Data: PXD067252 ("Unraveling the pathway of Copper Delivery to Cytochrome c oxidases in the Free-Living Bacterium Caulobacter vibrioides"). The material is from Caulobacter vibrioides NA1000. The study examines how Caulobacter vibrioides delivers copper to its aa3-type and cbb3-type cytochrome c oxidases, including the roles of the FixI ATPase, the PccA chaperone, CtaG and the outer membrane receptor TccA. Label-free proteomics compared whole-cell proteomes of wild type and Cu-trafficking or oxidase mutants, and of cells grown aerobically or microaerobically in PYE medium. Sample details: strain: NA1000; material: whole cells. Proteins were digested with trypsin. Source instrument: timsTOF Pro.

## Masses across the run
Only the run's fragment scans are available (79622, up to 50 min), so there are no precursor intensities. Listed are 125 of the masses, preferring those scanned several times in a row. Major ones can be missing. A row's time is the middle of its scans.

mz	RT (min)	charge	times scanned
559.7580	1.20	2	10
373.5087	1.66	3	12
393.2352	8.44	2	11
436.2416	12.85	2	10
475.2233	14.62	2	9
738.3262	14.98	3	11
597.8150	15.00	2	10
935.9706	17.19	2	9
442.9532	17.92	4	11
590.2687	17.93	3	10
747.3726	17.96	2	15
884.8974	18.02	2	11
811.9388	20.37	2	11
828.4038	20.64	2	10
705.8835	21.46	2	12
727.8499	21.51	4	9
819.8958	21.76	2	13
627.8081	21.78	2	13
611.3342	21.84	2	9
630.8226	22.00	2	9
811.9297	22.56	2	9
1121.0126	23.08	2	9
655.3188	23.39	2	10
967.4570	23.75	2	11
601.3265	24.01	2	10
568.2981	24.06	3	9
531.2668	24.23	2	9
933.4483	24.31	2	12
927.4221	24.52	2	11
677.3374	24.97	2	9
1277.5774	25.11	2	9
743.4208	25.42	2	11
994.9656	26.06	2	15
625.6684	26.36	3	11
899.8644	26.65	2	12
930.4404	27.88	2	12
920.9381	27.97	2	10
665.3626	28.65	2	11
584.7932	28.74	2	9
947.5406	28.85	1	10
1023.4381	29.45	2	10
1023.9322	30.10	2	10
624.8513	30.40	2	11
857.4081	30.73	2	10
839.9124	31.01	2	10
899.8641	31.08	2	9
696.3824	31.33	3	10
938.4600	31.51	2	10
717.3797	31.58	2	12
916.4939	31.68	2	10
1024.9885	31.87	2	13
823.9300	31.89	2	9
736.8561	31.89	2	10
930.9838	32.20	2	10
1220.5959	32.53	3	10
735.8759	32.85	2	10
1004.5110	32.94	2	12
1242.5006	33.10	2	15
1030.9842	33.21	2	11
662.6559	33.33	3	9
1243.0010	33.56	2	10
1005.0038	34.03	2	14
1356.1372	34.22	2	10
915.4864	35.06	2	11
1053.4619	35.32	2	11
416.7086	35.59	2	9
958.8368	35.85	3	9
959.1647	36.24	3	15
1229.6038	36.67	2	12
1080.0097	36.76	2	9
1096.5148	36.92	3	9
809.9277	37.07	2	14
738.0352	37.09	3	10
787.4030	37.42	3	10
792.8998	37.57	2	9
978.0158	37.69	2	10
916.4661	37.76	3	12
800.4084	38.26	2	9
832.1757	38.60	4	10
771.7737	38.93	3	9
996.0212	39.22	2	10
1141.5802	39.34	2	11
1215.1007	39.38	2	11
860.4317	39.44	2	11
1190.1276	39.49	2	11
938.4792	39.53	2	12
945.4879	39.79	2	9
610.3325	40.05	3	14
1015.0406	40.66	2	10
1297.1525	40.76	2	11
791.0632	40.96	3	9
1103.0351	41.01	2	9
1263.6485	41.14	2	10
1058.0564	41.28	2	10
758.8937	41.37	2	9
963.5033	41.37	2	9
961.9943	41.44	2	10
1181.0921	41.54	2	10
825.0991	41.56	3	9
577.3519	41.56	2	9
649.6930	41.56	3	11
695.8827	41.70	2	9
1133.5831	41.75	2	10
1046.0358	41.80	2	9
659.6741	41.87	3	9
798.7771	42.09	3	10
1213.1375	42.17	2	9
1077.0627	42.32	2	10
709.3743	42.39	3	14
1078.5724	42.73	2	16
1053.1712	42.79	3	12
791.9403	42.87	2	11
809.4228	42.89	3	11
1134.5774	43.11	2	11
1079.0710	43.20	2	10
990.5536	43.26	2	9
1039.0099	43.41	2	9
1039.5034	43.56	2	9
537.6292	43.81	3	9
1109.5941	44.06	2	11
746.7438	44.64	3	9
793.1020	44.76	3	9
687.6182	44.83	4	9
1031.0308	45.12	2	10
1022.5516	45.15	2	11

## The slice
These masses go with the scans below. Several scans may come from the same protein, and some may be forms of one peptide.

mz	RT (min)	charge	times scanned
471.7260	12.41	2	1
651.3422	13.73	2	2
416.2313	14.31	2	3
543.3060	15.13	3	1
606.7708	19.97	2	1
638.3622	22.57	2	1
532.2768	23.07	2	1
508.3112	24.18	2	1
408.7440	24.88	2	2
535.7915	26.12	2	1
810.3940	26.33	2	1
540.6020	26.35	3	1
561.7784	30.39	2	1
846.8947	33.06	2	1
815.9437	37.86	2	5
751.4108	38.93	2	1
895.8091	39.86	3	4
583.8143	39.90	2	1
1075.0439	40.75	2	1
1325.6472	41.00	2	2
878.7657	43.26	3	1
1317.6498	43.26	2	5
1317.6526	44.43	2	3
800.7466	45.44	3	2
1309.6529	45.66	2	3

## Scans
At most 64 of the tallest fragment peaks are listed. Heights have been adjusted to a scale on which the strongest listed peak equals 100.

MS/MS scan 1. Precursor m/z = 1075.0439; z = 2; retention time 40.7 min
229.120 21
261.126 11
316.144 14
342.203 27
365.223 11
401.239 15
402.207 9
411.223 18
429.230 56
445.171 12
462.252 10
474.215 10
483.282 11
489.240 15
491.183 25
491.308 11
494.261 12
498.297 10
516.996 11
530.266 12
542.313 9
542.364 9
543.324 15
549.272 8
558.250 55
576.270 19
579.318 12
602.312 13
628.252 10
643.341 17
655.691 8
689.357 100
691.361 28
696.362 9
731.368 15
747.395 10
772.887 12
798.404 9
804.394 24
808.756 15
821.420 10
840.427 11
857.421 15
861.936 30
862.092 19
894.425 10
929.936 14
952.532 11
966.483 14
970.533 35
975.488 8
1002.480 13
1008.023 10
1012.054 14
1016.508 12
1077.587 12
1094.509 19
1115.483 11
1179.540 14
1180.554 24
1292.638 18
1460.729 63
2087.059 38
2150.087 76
Sequence: SIDILM(+15.99)PALSPTM(+15.99)EEGTLAK
P(correct): 0.90
Fragment annotation: 747.395 [y_7], 894.425 [y_8], 1179.540 [y_11], 1292.638 [y_12], 1460.729 [y_14], 804.394 [y_15^2], 429.230 [b_4], 542.313 [b_5], 689.357 [b_6], 970.533 [b_9], 966.483 [y_18-NH3^2], 411.223 [b_4-H2O], 952.532 [b_9-H2O], 401.239 [a_4], 342.203 [int. IDI], 489.240 [int. DILM(+15.99)]

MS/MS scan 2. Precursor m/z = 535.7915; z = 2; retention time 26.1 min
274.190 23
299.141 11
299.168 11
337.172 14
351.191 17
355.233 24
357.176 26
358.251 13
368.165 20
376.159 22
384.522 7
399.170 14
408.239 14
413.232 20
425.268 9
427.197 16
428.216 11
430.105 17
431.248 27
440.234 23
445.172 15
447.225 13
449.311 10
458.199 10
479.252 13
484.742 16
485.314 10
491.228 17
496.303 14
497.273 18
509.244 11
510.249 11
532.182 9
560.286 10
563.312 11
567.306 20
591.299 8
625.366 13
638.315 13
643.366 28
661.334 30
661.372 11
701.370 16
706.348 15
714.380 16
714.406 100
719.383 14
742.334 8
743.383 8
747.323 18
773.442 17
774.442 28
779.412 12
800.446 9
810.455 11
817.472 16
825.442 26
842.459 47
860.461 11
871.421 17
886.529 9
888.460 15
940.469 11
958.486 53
Sequence: IDQAFAHLR
P(correct): 0.99
Fragment annotation: 425.268 [y_3], 496.303 [y_4], 643.366 [y_5], 714.406 [y_6], 842.459 [y_7], 479.252 [y_8^2], 357.176 [b_3], 428.216 [b_4], 408.239 [y_3-NH3], 825.442 [y_7-NH3], 940.469 [y_8-NH3]

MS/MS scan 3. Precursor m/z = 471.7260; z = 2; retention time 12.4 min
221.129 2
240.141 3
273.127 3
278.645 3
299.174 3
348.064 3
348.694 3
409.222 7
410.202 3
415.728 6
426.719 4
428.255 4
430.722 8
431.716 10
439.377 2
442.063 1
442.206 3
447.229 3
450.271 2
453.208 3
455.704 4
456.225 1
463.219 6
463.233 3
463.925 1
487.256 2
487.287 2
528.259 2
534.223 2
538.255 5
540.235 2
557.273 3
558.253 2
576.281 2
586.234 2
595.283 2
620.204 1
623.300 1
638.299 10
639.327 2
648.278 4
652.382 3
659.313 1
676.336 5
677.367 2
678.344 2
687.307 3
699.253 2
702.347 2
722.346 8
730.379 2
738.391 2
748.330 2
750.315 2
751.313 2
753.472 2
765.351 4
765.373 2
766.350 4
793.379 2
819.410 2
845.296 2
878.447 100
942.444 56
Sequence: RM(+15.99)TESFR
P(correct): 0.85
Could also be: something unlisted, probability 0.15
Fragment annotation: 409.222 [y_3], 538.255 [y_4], 722.346 [y_6-CH4SO], 750.315 [b_6-H2O], 751.313 [b_6-NH3], 463.219 [precursor-NH3^2], 942.444 [precursor]

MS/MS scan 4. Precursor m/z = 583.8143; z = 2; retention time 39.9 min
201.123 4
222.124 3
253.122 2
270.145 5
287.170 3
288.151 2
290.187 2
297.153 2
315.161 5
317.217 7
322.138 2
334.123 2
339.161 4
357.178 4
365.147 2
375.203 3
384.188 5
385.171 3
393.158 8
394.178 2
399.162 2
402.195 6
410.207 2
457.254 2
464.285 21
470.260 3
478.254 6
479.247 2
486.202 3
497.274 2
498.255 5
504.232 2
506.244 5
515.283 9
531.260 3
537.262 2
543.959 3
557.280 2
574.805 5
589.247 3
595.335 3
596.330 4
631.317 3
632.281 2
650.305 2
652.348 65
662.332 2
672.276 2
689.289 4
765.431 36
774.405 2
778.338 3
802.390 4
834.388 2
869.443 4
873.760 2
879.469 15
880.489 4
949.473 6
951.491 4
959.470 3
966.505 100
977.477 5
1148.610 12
Sequence: SISNLGMFGIK
P(correct): 0.99
Fragment annotation: 317.217 [y_3], 464.285 [y_4], 595.335 [y_5], 652.348 [y_6], 765.431 [y_7], 879.469 [y_8], 966.505 [y_9], 201.123 [b_2], 288.151 [b_3], 402.195 [b_4], 515.283 [b_5], 949.473 [y_9-NH3], 270.145 [b_3-H2O], 384.188 [b_4-H2O], 385.171 [b_4-NH3], 497.274 [b_5-H2O], 498.255 [b_5-NH3], 574.805 [precursor-H2O^2], 393.158 [int. GMFG]

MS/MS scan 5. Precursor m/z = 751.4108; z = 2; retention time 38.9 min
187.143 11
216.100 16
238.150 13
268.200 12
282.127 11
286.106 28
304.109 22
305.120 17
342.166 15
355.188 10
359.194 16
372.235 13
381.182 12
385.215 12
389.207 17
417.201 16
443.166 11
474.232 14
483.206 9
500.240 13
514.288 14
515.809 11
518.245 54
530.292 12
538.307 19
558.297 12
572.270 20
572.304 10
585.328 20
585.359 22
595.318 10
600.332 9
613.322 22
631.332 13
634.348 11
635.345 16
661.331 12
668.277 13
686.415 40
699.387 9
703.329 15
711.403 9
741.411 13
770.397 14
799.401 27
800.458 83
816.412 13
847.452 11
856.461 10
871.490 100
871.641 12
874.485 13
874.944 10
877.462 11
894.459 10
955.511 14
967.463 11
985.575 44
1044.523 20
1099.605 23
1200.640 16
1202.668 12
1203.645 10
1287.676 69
Sequence: TISTDIANTIIDPK
P(correct): 0.99
Fragment annotation: 359.194 [y_3], 585.359 [y_5], 686.415 [y_6], 800.458 [y_7], 871.490 [y_8], 1099.605 [y_10], 1200.640 [y_11], 1287.676 [y_12], 518.245 [b_5], 631.332 [b_6], 816.412 [b_8], 342.166 [y_3-NH3], 635.345 [y_12-H2O^2], 385.215 [b_4-H2O], 500.240 [b_5-H2O], 613.322 [b_6-H2O], 187.143 [a_2], 216.100 [int. NT], 417.201 [int. ISTD]

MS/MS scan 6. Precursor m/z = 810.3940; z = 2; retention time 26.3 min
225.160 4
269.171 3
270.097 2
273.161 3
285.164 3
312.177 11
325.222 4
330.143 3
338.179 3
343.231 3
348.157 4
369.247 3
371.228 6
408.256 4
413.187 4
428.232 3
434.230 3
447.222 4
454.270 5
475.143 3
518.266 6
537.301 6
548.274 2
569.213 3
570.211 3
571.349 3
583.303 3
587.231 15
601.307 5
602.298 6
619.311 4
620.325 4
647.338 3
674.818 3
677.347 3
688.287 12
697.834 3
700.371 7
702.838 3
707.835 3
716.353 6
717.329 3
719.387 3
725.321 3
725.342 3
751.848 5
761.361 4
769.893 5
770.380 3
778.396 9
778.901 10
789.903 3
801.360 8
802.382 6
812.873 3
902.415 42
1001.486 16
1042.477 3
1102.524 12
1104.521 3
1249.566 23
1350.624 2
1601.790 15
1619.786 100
Sequence: VATVM(+15.99)TVTLTC(+57.02)DHR
P(correct): 0.99
Fragment annotation: 312.177 [y_2], 587.231 [y_4], 688.287 [y_5], 801.360 [y_6], 902.415 [y_7], 1001.486 [y_8], 1102.524 [y_9], 1249.566 [y_10], 674.818 [y_11^2], 725.342 [y_12^2], 371.228 [b_4], 518.266 [b_5], 619.311 [b_6], 570.211 [y_4-NH3], 751.848 [y_13-H2O^2], 601.307 [b_6-H2O], 700.371 [b_7-H2O], 343.231 [a_4], 778.396 [precursor-CH4SO^2], 1619.786 [precursor], 348.157 [int. TVM(+15.99)], 778.901 [precursor-CH4SO^2 13C]

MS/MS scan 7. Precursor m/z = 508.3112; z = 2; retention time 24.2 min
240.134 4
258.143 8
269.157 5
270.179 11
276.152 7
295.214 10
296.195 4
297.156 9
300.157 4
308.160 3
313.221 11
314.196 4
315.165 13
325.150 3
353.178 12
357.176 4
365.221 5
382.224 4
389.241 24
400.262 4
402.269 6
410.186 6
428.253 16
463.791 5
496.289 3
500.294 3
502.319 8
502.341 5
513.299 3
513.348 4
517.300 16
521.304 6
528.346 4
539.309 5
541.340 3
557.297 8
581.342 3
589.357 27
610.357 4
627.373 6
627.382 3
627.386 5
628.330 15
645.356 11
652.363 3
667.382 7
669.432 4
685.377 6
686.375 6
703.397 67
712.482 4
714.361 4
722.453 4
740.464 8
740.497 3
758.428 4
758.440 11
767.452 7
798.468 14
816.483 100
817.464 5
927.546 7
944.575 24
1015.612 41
Sequence: AKINSLLEK
P(correct): 0.99
Fragment annotation: 276.152 [y_2], 389.241 [y_3], 502.319 [y_4], 589.357 [y_5], 703.397 [y_6], 816.483 [y_7], 944.575 [y_8], 313.221 [b_3], 627.382 [b_6], 314.196 [b_6^2], 740.464 [b_7], 258.143 [y_2-H2O], 685.377 [y_6-H2O], 686.375 [y_6-NH3], 798.468 [y_7-H2O], 927.546 [y_8-NH3], 463.791 [y_8-H2O^2], 295.214 [b_3-H2O], 296.195 [b_3-NH3], 496.289 [b_5-H2O], 610.357 [b_6-NH3], 722.453 [b_7-H2O], 1015.612 [precursor], 297.156 [int. INS-H2O], 315.165 [int. INS]

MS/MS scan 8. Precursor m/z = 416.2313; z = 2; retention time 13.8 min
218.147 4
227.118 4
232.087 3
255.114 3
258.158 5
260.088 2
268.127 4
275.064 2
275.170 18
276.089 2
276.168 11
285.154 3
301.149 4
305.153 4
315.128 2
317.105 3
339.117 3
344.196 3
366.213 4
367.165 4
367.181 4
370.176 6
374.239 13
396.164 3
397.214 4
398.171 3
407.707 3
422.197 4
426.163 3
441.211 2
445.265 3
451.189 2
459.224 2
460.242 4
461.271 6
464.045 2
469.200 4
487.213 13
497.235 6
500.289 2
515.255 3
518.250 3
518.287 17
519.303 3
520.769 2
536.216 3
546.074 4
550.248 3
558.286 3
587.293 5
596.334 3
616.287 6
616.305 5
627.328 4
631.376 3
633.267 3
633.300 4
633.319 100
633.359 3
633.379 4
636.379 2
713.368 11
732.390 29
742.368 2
Sequence: VVDGSVGAK
P(correct): 0.99
Fragment annotation: 218.147 [y_2], 275.170 [y_3], 374.239 [y_4], 461.271 [y_5], 518.287 [y_6], 633.319 [y_7], 732.390 [y_8], 616.287 [y_7-NH3], 260.088 [int. DGS], 301.149 [int. GSVG]

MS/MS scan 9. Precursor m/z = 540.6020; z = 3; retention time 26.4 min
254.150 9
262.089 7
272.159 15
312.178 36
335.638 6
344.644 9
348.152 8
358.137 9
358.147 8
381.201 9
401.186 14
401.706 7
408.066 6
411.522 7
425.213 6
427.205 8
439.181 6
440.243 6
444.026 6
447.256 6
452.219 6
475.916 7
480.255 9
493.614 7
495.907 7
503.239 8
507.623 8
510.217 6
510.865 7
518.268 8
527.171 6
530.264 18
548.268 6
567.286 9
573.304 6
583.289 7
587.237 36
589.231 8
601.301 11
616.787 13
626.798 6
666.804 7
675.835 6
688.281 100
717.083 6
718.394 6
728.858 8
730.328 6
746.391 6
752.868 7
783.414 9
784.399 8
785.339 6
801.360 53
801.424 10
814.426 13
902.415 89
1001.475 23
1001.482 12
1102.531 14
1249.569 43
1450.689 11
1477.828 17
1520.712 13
The same neutral mass as scan 6, in a different charge state and at about the same time. The peaks in common include that scan's y_2, y_4, y_5, y_6, y_7, y_8, y_9 and y_10.
Sequence: VATVM(+15.99)TVTLTC(+57.02)DHR
P(correct): 0.99
Fragment annotation: 312.178 [y_2], 427.205 [y_3], 587.237 [y_4], 688.281 [y_5], 344.644 [y_5^2], 801.360 [y_6], 401.186 [y_6^2], 902.415 [y_7], 1001.482 [y_8], 1102.531 [y_9], 1249.569 [y_10], 1520.712 [y_13], 272.159 [b_3], 518.268 [b_5], 718.394 [b_7], 335.638 [y_5-H2O^2], 254.150 [b_3-H2O], 601.301 [b_6-H2O], 801.424 [b_8-H2O]

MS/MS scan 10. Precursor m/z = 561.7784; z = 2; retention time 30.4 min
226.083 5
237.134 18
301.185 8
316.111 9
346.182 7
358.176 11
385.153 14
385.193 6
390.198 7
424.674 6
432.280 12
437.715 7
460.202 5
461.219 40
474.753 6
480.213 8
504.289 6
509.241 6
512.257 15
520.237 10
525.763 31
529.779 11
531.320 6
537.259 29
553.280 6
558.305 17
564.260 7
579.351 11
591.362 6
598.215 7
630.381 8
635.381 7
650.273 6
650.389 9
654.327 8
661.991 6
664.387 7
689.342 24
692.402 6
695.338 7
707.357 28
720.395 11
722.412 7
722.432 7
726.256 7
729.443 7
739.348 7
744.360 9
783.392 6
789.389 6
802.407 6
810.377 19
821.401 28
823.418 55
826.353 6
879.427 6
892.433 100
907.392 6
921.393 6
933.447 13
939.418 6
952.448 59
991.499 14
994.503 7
Sequence: MVANFVC(+57.02)GPK
P(correct): 0.99
Fragment annotation: 301.185 [y_3], 461.219 [y_4], 707.357 [y_6], 821.401 [y_7], 892.433 [y_8], 991.499 [y_9]

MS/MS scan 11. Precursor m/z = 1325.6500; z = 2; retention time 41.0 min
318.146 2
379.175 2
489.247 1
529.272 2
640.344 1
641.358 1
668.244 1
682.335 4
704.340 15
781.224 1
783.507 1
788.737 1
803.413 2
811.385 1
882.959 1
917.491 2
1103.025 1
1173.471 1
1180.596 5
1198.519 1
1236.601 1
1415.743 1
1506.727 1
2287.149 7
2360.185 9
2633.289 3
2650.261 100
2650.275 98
Sequence: QIQSLEQM(+15.99)GIPAGSYDLVPLDGM(+15.99)R
P(correct): 0.60
Could also be: something unlisted, probability 0.40
Fragment annotation: 379.175 [y_3], 704.340 [y_6], 803.413 [y_7], 1506.727 [y_14], 640.344 [y_6-CH4SO], 682.335 [b_6-NH3], 2650.275 [precursor]

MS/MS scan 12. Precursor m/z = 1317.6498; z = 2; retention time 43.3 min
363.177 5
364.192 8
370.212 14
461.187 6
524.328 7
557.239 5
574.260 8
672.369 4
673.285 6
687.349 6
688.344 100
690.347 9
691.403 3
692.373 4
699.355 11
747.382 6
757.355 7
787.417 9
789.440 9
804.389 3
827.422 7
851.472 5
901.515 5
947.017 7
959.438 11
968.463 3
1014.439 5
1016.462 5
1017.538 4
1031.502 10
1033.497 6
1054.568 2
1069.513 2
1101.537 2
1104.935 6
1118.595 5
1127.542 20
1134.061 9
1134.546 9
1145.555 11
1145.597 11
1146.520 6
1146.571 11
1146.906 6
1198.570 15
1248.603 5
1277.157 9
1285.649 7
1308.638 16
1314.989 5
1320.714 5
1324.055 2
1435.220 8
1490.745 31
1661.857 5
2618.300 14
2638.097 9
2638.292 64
Sequence: QIQSLEQM(+15.99)GIPAGSYDLVPLDGMR
P(correct): 0.90
Fragment annotation: 363.177 [y_3], 688.344 [y_6], 787.417 [y_7], 1490.745 [y_14], 968.463 [y_18^2], 370.212 [b_3], 699.355 [b_6], 827.422 [b_7], 1031.502 [b_9], 461.187 [y_4-NH3], 574.260 [y_5-NH3], 1248.603 [y_11-NH3], 1014.439 [b_9-NH3], 1127.542 [b_10-NH3], 1285.649 [precursor-CH4SO^2], 1308.638 [precursor-H2O^2]

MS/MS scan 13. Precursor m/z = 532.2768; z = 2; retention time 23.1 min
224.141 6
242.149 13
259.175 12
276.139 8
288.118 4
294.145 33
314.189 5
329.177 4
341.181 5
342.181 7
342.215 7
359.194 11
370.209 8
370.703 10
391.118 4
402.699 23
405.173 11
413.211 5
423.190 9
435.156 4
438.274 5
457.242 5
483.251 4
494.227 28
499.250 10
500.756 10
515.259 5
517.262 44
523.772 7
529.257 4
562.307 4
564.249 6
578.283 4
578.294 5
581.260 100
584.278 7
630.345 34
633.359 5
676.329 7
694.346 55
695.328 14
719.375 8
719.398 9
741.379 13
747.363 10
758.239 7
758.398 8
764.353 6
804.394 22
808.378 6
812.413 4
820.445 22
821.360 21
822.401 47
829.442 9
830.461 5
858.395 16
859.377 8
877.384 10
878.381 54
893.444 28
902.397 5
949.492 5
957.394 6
Sequence: GLAQISAEM(+15.99)K
P(correct): 0.99
Fragment annotation: 294.145 [y_2], 423.190 [y_3], 494.227 [y_4], 581.260 [y_5], 694.346 [y_6], 822.401 [y_7], 893.444 [y_8], 242.149 [b_3], 370.209 [b_4], 276.139 [y_2-H2O], 359.194 [y_3-CH4SO], 405.173 [y_3-H2O], 517.262 [y_5-CH4SO], 630.345 [y_6-CH4SO], 676.329 [y_6-H2O], 758.398 [y_7-CH4SO], 804.394 [y_7-H2O], 402.699 [y_7-H2O^2], 829.442 [y_8-CH4SO], 224.141 [b_3-H2O], 342.215 [a_4], 523.772 [precursor-NH3^2], 288.118 [int. SAE], 435.156 [int. SAEM(+15.99)]

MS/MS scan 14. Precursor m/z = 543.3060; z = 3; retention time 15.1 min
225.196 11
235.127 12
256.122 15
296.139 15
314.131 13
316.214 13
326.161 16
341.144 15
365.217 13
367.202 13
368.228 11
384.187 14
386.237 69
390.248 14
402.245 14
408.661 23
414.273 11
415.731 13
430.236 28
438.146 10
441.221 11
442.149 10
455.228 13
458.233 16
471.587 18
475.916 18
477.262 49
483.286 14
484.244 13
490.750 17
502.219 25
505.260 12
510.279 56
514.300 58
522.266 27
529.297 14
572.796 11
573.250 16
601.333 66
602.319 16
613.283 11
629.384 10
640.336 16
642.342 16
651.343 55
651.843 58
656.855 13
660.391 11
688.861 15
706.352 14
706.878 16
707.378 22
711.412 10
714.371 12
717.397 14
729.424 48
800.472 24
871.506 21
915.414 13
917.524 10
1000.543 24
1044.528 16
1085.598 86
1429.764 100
Sequence: VVKSDVEAAKSGAPAAK
P(correct): 0.99
Fragment annotation: 386.237 [y_4], 514.300 [y_6], 601.333 [y_7], 729.424 [y_8], 365.217 [y_8^2], 800.472 [y_9], 871.506 [y_10], 1000.543 [y_11], 651.343 [y_14^2], 1429.764 [y_15], 477.262 [y_15^3], 414.273 [b_4], 529.297 [b_5], 368.228 [y_4-H2O], 711.412 [y_8-H2O], 642.342 [y_14-H2O^2], 706.878 [y_15-NH3^2], 651.843 [y_14^2 13C], 707.378 [y_15-NH3^2 13C]

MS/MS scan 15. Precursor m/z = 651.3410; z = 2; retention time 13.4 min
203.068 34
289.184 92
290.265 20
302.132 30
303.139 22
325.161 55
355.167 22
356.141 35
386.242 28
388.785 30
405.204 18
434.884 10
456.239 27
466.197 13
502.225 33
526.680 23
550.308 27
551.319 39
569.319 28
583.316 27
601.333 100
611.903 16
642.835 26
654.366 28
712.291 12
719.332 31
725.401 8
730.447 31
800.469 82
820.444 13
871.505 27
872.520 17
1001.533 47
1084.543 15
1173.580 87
Against scan 14, this peptide measures about 326.23 Da lighter. The peaks in common include that scan's y_4, y_7, y_9 and y_10. Shifted by that mass: that scan's b_5 to 203.068 (b_2 here).
Sequence: SDVEAAKSGAPAAK
P(correct): 0.99
Fragment annotation: 289.184 [y_3], 386.242 [y_4], 601.333 [y_7], 800.469 [y_9], 871.505 [y_10], 550.308 [y_12^2], 203.068 [b_2], 302.132 [b_3], 1084.543 [b_12], 583.316 [y_7-H2O], 642.835 [precursor-NH3^2]

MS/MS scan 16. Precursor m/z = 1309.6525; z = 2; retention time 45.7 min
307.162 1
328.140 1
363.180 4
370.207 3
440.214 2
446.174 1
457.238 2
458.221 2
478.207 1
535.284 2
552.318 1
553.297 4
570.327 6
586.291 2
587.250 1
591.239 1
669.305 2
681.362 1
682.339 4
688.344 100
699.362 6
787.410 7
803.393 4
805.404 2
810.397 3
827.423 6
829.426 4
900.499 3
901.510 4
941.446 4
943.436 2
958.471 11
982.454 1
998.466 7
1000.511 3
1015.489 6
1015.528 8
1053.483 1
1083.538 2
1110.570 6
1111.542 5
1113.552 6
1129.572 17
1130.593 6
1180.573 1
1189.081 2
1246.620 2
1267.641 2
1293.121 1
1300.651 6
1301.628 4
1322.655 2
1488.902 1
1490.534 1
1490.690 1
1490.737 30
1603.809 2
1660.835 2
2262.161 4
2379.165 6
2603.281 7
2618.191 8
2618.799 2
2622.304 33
Compared with scan 12, the neutral mass is about 15.99 Da lighter. Shared peaks include scan 12's b_3, b_6, b_7, y_3, y_6, y_7 and y_14. Shifted by that mass: that scan's b_9 to 1015.489.
Sequence: QIQSLEQMGIPAGSYDLVPLDGMR
P(correct): 0.99
Fragment annotation: 363.180 [y_3], 478.207 [y_4], 688.344 [y_6], 787.410 [y_7], 900.499 [y_8], 1015.528 [y_9], 1322.655 [y_12], 1490.737 [y_14], 1660.835 [y_16], 1189.081 [y_22^2], 370.207 [b_3], 457.238 [b_4], 570.327 [b_5], 699.362 [b_6], 827.423 [b_7], 958.471 [b_8], 1015.489 [b_9], 1603.809 [b_15], 1180.573 [y_22-NH3^2], 440.214 [b_4-NH3], 552.318 [b_5-H2O], 553.297 [b_5-NH3], 681.362 [b_6-H2O], 682.339 [b_6-NH3], 810.397 [b_7-NH3], 941.446 [b_8-NH3], 998.466 [b_9-NH3], 1110.570 [b_10-H2O], 1111.542 [b_10-NH3], 1300.651 [precursor-H2O^2], 591.239 [int. PAGSYD], 901.510 [y_8 13C]

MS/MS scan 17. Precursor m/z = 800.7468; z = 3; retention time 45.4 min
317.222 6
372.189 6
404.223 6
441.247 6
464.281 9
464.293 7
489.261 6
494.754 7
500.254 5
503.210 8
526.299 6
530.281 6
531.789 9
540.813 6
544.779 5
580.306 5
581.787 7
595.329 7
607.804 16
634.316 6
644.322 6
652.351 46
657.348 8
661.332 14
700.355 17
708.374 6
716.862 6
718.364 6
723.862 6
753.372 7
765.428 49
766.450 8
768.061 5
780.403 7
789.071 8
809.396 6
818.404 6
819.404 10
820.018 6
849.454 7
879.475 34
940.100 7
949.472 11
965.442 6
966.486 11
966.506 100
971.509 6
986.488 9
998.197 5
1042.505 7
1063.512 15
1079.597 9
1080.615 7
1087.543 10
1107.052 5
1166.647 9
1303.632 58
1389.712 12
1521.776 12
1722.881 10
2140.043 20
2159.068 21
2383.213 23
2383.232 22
Against scan 4, the neutral mass is about 1233.60 Da heavier. The peaks in common include scan 4's y_3, y_4, y_5, y_6, y_7, y_8 and y_9. Shifted by that mass: that scan's b_3 to 1521.776 (b_14 here).
Sequence: LKPEEFQGGTFSISNLGMFGIK
P(correct): 0.99
Fragment annotation: 317.222 [y_3], 464.293 [y_4], 595.329 [y_5], 652.351 [y_6], 765.428 [y_7], 879.475 [y_8], 966.506 [y_9], 1079.597 [y_10], 1166.647 [y_11], 657.348 [y_12^2], 2159.068 [y_20], 986.488 [b_9], 1087.543 [b_10], 661.332 [b_12^2], 1521.776 [b_14], 818.404 [b_15^2], 1042.505 [b_19^2], 949.472 [y_9-NH3], 531.789 [y_10-NH3^2], 580.306 [b_5-NH3], 1303.632 [b_12-H2O], 809.396 [b_15-H2O^2], 372.189 [int. SNLG]

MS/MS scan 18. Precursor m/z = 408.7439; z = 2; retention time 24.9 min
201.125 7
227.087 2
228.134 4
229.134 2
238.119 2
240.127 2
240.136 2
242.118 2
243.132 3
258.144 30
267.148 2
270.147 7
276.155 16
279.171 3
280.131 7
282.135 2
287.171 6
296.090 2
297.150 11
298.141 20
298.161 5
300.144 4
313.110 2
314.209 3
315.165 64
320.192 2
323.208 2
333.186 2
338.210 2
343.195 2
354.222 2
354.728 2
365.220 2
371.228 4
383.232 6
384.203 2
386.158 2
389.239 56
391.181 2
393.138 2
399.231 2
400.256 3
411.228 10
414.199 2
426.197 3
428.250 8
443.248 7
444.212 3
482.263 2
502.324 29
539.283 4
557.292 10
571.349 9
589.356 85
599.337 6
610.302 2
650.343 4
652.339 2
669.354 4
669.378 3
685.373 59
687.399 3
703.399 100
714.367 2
Relative to scan 7, the neutral mass is about 199.13 Da lighter. The peaks in common include scan 7's y_2, y_3, y_4, y_5 and y_6. Moved by the same mass: that scan's b_6 to 428.250 (b_4 here).
Sequence: INSLLEK
P(correct): 0.99
Fragment annotation: 276.155 [y_2], 389.239 [y_3], 502.324 [y_4], 589.356 [y_5], 703.399 [y_6], 228.134 [b_2], 315.165 [b_3], 428.250 [b_4], 258.144 [y_2-H2O], 371.228 [y_3-H2O], 571.349 [y_5-H2O], 343.195 [y_6-H2O^2], 298.141 [b_3-NH3], 287.171 [a_3], 400.256 [a_4], 201.125 [int. SL], 243.132 [int. LE], 314.209 [int. SLL], 443.248 [int. SLLE]

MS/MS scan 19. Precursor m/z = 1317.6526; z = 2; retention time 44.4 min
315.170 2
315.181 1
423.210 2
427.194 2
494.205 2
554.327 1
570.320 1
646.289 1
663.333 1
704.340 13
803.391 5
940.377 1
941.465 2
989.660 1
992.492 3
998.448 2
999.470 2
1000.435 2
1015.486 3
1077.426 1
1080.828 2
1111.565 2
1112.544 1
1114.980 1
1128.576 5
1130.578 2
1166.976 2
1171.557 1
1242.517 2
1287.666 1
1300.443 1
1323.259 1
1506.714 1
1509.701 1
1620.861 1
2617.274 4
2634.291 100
Against scan 16, this peptide measures about 16.00 Da heavier. The peaks in common include scan 16's b_5 and b_9. Shifted by that mass: that scan's y_4 to 494.205, y_6 to 704.340, y_14 to 1506.714.
Sequence: QIQSLEQMGIPAGSYDLVPLDGM(+15.99)R
P(correct): 0.60
Could also be: something unlisted, probability 0.40
Fragment annotation: 494.205 [y_4], 704.340 [y_6], 1506.714 [y_14], 570.320 [b_5], 1015.486 [b_9], 1128.576 [b_10], 1130.578 [y_10-CH4SO], 998.448 [b_9-NH3], 1111.565 [b_10-NH3], 2634.291 [precursor]

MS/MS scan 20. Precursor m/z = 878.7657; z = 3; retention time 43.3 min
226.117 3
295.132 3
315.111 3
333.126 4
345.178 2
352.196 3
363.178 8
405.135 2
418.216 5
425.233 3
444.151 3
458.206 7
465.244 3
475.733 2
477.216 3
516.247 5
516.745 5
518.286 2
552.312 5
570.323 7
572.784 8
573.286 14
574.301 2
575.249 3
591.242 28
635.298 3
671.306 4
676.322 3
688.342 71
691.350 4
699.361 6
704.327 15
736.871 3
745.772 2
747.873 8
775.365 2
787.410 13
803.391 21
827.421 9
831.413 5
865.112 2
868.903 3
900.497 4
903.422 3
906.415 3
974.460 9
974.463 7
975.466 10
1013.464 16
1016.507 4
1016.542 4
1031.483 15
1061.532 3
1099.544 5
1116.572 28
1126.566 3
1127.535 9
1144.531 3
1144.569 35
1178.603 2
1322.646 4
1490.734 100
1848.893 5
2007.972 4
The same neutral mass as scan 12, in a different charge state and at about the same time. Recurring here: scan 12's b_6, b_7, b_9, y_3, y_6, y_7 and y_14.
Sequence: QIQSLEQM(+15.99)GIPAGSYDLVPLDGMR
P(correct): 0.99
Fragment annotation: 363.178 [y_3], 688.342 [y_6], 787.410 [y_7], 900.497 [y_8], 1178.603 [y_10], 1322.646 [y_12], 1490.734 [y_14], 570.323 [b_5], 699.361 [b_6], 827.421 [b_7], 974.460 [b_8], 1031.483 [b_9], 1144.569 [b_10], 573.286 [y_5-H2O], 671.306 [y_6-NH3], 736.871 [y_14-H2O^2], 352.196 [b_3-H2O], 552.312 [b_5-H2O], 1013.464 [b_9-H2O], 1126.566 [b_10-H2O], 1127.535 [b_10-NH3], 1116.572 [a_10], 226.117 [int. PAG], 591.242 [int. PAGSYD], 975.466 [b_8 13C]

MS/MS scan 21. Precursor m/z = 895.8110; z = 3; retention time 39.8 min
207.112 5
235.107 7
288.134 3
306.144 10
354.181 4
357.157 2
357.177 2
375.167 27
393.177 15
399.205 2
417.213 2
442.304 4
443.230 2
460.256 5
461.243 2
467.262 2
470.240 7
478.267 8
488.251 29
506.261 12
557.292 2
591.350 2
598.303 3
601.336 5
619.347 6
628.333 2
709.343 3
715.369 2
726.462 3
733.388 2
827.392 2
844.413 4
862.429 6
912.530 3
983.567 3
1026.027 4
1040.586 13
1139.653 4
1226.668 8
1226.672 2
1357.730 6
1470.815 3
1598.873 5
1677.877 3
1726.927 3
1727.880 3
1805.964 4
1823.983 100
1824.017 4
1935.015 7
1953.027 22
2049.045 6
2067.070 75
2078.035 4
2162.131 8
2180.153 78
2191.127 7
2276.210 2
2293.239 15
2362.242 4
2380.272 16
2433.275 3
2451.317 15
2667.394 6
Sequence: SFASIINEPQGAIMSVGAGEQRPVVK
P(correct): 0.99
Fragment annotation: 442.304 [y_4], 726.462 [y_6], 912.530 [y_8], 983.567 [y_9], 1040.586 [y_10], 1139.653 [y_11], 1357.730 [y_13], 1470.815 [y_14], 1598.873 [y_16], 1726.927 [y_17], 1823.983 [y_18], 1953.027 [y_19], 2067.070 [y_20], 2180.153 [y_21], 2293.239 [y_22], 2380.272 [y_23], 2451.317 [y_24], 235.107 [b_2], 306.144 [b_3], 393.177 [b_4], 506.261 [b_5], 619.347 [b_6], 733.388 [b_7], 862.429 [b_8], 1805.964 [y_18-H2O], 1935.015 [y_19-H2O], 2049.045 [y_20-H2O], 2162.131 [y_21-H2O], 2276.210 [y_22-NH3], 2362.242 [y_23-H2O], 2433.275 [y_24-H2O], 288.134 [b_3-H2O], 375.167 [b_4-H2O], 488.251 [b_5-H2O], 601.336 [b_6-H2O], 844.413 [b_8-H2O], 207.112 [a_2], 478.267 [a_5], 591.350 [a_6], 354.181 [int. PQGA], 357.177 [int. INE], 467.262 [int. PQGAI], 598.303 [int. PQGAIM]

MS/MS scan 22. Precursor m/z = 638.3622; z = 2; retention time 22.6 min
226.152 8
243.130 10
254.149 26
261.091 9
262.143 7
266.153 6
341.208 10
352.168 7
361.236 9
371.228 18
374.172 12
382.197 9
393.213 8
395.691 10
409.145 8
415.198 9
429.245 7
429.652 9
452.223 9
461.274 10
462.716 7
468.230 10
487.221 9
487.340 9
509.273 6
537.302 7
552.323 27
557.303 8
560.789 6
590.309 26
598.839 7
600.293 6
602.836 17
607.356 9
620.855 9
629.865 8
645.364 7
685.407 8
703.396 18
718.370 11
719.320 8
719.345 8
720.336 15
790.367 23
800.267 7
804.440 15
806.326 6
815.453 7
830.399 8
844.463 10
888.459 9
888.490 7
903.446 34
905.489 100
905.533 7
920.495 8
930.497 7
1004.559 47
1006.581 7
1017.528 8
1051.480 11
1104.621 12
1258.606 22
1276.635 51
Sequence: ATVVTTIEADKK
P(correct): 0.99
Fragment annotation: 461.274 [y_4], 590.309 [y_5], 703.396 [y_6], 804.440 [y_7], 905.489 [y_8], 1004.559 [y_9], 552.323 [y_10^2], 602.836 [y_11^2], 371.228 [b_4], 815.453 [b_8], 888.459 [y_8-NH3], 254.149 [b_3-H2O]

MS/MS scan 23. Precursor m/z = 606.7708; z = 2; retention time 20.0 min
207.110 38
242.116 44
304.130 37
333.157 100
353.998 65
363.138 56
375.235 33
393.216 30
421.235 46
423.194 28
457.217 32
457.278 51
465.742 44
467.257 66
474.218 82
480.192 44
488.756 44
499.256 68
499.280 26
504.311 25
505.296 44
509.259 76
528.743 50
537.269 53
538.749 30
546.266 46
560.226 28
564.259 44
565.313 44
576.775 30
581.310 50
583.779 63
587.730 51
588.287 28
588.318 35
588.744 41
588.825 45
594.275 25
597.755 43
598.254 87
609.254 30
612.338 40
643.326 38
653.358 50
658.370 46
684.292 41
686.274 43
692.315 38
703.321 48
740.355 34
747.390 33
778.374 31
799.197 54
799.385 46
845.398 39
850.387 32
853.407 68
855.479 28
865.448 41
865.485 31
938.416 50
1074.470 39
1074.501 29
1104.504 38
Sequence: (-17.03)-QNELFHNGDR
P(correct): 0.60
Could also be: something unlisted, probability 0.40
Fragment annotation: 598.254 [precursor-NH3^2]

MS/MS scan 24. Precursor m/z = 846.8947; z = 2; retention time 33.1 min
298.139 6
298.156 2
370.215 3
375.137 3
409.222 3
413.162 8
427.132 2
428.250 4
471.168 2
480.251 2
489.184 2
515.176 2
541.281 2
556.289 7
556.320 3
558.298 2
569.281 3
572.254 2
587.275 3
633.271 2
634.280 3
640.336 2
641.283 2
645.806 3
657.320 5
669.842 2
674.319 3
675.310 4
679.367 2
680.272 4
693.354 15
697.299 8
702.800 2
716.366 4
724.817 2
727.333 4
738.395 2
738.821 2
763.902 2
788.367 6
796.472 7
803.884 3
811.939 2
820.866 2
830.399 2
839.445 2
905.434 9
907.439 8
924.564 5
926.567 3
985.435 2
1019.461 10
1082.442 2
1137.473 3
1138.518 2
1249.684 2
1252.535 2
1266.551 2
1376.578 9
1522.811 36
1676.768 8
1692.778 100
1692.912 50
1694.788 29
Sequence: SLVQMDNPDHFAYR
P(correct): 0.99
Fragment annotation: 409.222 [y_3], 556.289 [y_4], 693.354 [y_5], 905.434 [y_7], 1019.461 [y_8], 633.271 [y_10^2], 697.299 [y_11^2], 428.250 [b_4], 674.319 [b_6], 788.367 [b_7], 1376.578 [y_11-NH3], 541.281 [b_5-H2O], 1266.551 [b_11-H2O], 634.280 [b_11-NH3^2], 1692.778 [precursor]

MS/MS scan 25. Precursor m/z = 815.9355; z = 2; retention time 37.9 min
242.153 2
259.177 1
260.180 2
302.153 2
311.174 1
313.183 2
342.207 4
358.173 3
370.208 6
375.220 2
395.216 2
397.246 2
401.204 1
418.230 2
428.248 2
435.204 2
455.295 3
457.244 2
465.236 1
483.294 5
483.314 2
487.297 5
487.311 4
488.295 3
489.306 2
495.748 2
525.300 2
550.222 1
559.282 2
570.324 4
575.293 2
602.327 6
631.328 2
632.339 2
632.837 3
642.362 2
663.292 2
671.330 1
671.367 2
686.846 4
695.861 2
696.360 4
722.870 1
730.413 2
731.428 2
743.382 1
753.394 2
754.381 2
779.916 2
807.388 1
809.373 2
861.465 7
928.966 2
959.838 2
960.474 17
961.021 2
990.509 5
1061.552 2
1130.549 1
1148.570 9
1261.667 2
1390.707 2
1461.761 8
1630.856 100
Compared with scan 13, the neutral mass is about 567.32 Da heavier. Recurring here: that scan's b_3 and b_4. Shifted by that mass: that scan's y_2 to 861.465 (y_7 here), y_3 to 990.509 (y_8 here), y_4 to 1061.552 (y_9 here), y_5 to 1148.570 (y_10 here), y_6 to 1261.667 (y_11 here).
Sequence: GLAQISAEMKDLAQR
P(correct): 0.99
Fragment annotation: 487.297 [y_4], 602.327 [y_5], 730.413 [y_6], 861.465 [y_7], 990.509 [y_8], 495.748 [y_8^2], 1061.552 [y_9], 1148.570 [y_10], 1261.667 [y_11], 631.328 [y_11^2], 242.153 [b_3], 370.208 [b_4], 483.294 [b_5], 570.324 [b_6], 1130.549 [y_10-H2O], 686.846 [y_12-NH3^2], 455.295 [a_5], 1630.856 [precursor], 401.204 [int. ISAE], 428.248 [int. KDLA]

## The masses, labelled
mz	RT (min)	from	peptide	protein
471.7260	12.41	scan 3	RM(+15.99)TESFR	Acetyltransferase component of pyruvate dehydrogenase complex (A0A0H3C893)
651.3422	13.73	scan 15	SDVEAAKSGAPAAK	Acetyltransferase component of pyruvate dehydrogenase complex (A0A0H3C893)
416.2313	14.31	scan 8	VVDGSVGAK	Acetyltransferase component of pyruvate dehydrogenase complex (A0A0H3C893)
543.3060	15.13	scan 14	VVKSDVEAAKSGAPAAK	Acetyltransferase component of pyruvate dehydrogenase complex (A0A0H3C893)
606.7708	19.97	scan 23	(-17.03)-QNELFHNGDR (uncertain)	Cytochrome P450 (A0A0H3CA52), if the peptide is right
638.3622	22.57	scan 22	ATVVTTIEADKK	Cytochrome P450 (A0A0H3CA52)
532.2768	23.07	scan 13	GLAQISAEM(+15.99)K	Acetyltransferase component of pyruvate dehydrogenase complex (A0A0H3C893)
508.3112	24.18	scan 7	AKINSLLEK	Acetyltransferase component of pyruvate dehydrogenase complex (A0A0H3C893)
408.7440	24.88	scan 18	INSLLEK	Acetyltransferase component of pyruvate dehydrogenase complex (A0A0H3C893)
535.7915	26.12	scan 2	IDQAFAHLR	Cytochrome P450 (A0A0H3CA52)
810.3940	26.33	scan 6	VATVM(+15.99)TVTLTC(+57.02)DHR	Acetyltransferase component of pyruvate dehydrogenase complex (A0A0H3C893)
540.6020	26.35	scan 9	VATVM(+15.99)TVTLTC(+57.02)DHR	Acetyltransferase component of pyruvate dehydrogenase complex (A0A0H3C893)
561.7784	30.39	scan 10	MVANFVC(+57.02)GPK	Cytochrome P450 (A0A0H3CA52)
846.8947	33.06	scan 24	SLVQMDNPDHFAYR	Cytochrome P450 (A0A0H3CA52)
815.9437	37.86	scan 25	GLAQISAEMKDLAQR	Acetyltransferase component of pyruvate dehydrogenase complex (A0A0H3C893)
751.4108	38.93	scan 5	TISTDIANTIIDPK	Cytochrome P450 (A0A0H3CA52)
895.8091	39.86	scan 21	SFASIINEPQGAIMSVGAGEQRPVVK	Acetyltransferase component of pyruvate dehydrogenase complex (A0A0H3C893)
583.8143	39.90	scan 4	SISNLGMFGIK	Acetyltransferase component of pyruvate dehydrogenase complex (A0A0H3C893)
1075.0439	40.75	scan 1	SIDILM(+15.99)PALSPTM(+15.99)EEGTLAK	Acetyltransferase component of pyruvate dehydrogenase complex (A0A0H3C893)
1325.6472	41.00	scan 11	QIQSLEQM(+15.99)GIPAGSYDLVPLDGM(+15.99)R (uncertain)	Acetyltransferase component of pyruvate dehydrogenase complex (A0A0H3C893), if the peptide is right
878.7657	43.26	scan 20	QIQSLEQM(+15.99)GIPAGSYDLVPLDGMR	Acetyltransferase component of pyruvate dehydrogenase complex (A0A0H3C893)
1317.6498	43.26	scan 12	QIQSLEQM(+15.99)GIPAGSYDLVPLDGMR	Acetyltransferase component of pyruvate dehydrogenase complex (A0A0H3C893)
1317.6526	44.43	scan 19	QIQSLEQMGIPAGSYDLVPLDGM(+15.99)R (uncertain)	Acetyltransferase component of pyruvate dehydrogenase complex (A0A0H3C893), if the peptide is right
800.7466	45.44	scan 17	LKPEEFQGGTFSISNLGMFGIK	Acetyltransferase component of pyruvate dehydrogenase complex (A0A0H3C893)
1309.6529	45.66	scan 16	QIQSLEQMGIPAGSYDLVPLDGMR	Acetyltransferase component of pyruvate dehydrogenase complex (A0A0H3C893)

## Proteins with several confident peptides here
- Scans 1, 3, 4, 6, 7, 8, 9, 12, 13, 14, 15, 16, 17, 18, 20, 21 and 25: 14 peptides of Acetyltransferase component of pyruvate dehydrogenase complex (CCNA_01803, A0A0H3C893). These scans cover residues 2-21, 153-169, 188-211, 217-223, 244-252, 316-330, 336-383 and 389-411 of its 428 residues. Scans 11 and 19 may belong here too.
- Scans 2, 5, 10, 22 and 24: 5 peptides of Cytochrome P450 (CCNA_02579, A0A0H3CA52). These scans cover residues 2-15, 23-31, 72-83, 97-110 and 406-415 of its 424 residues. Scan 23 may belong here too.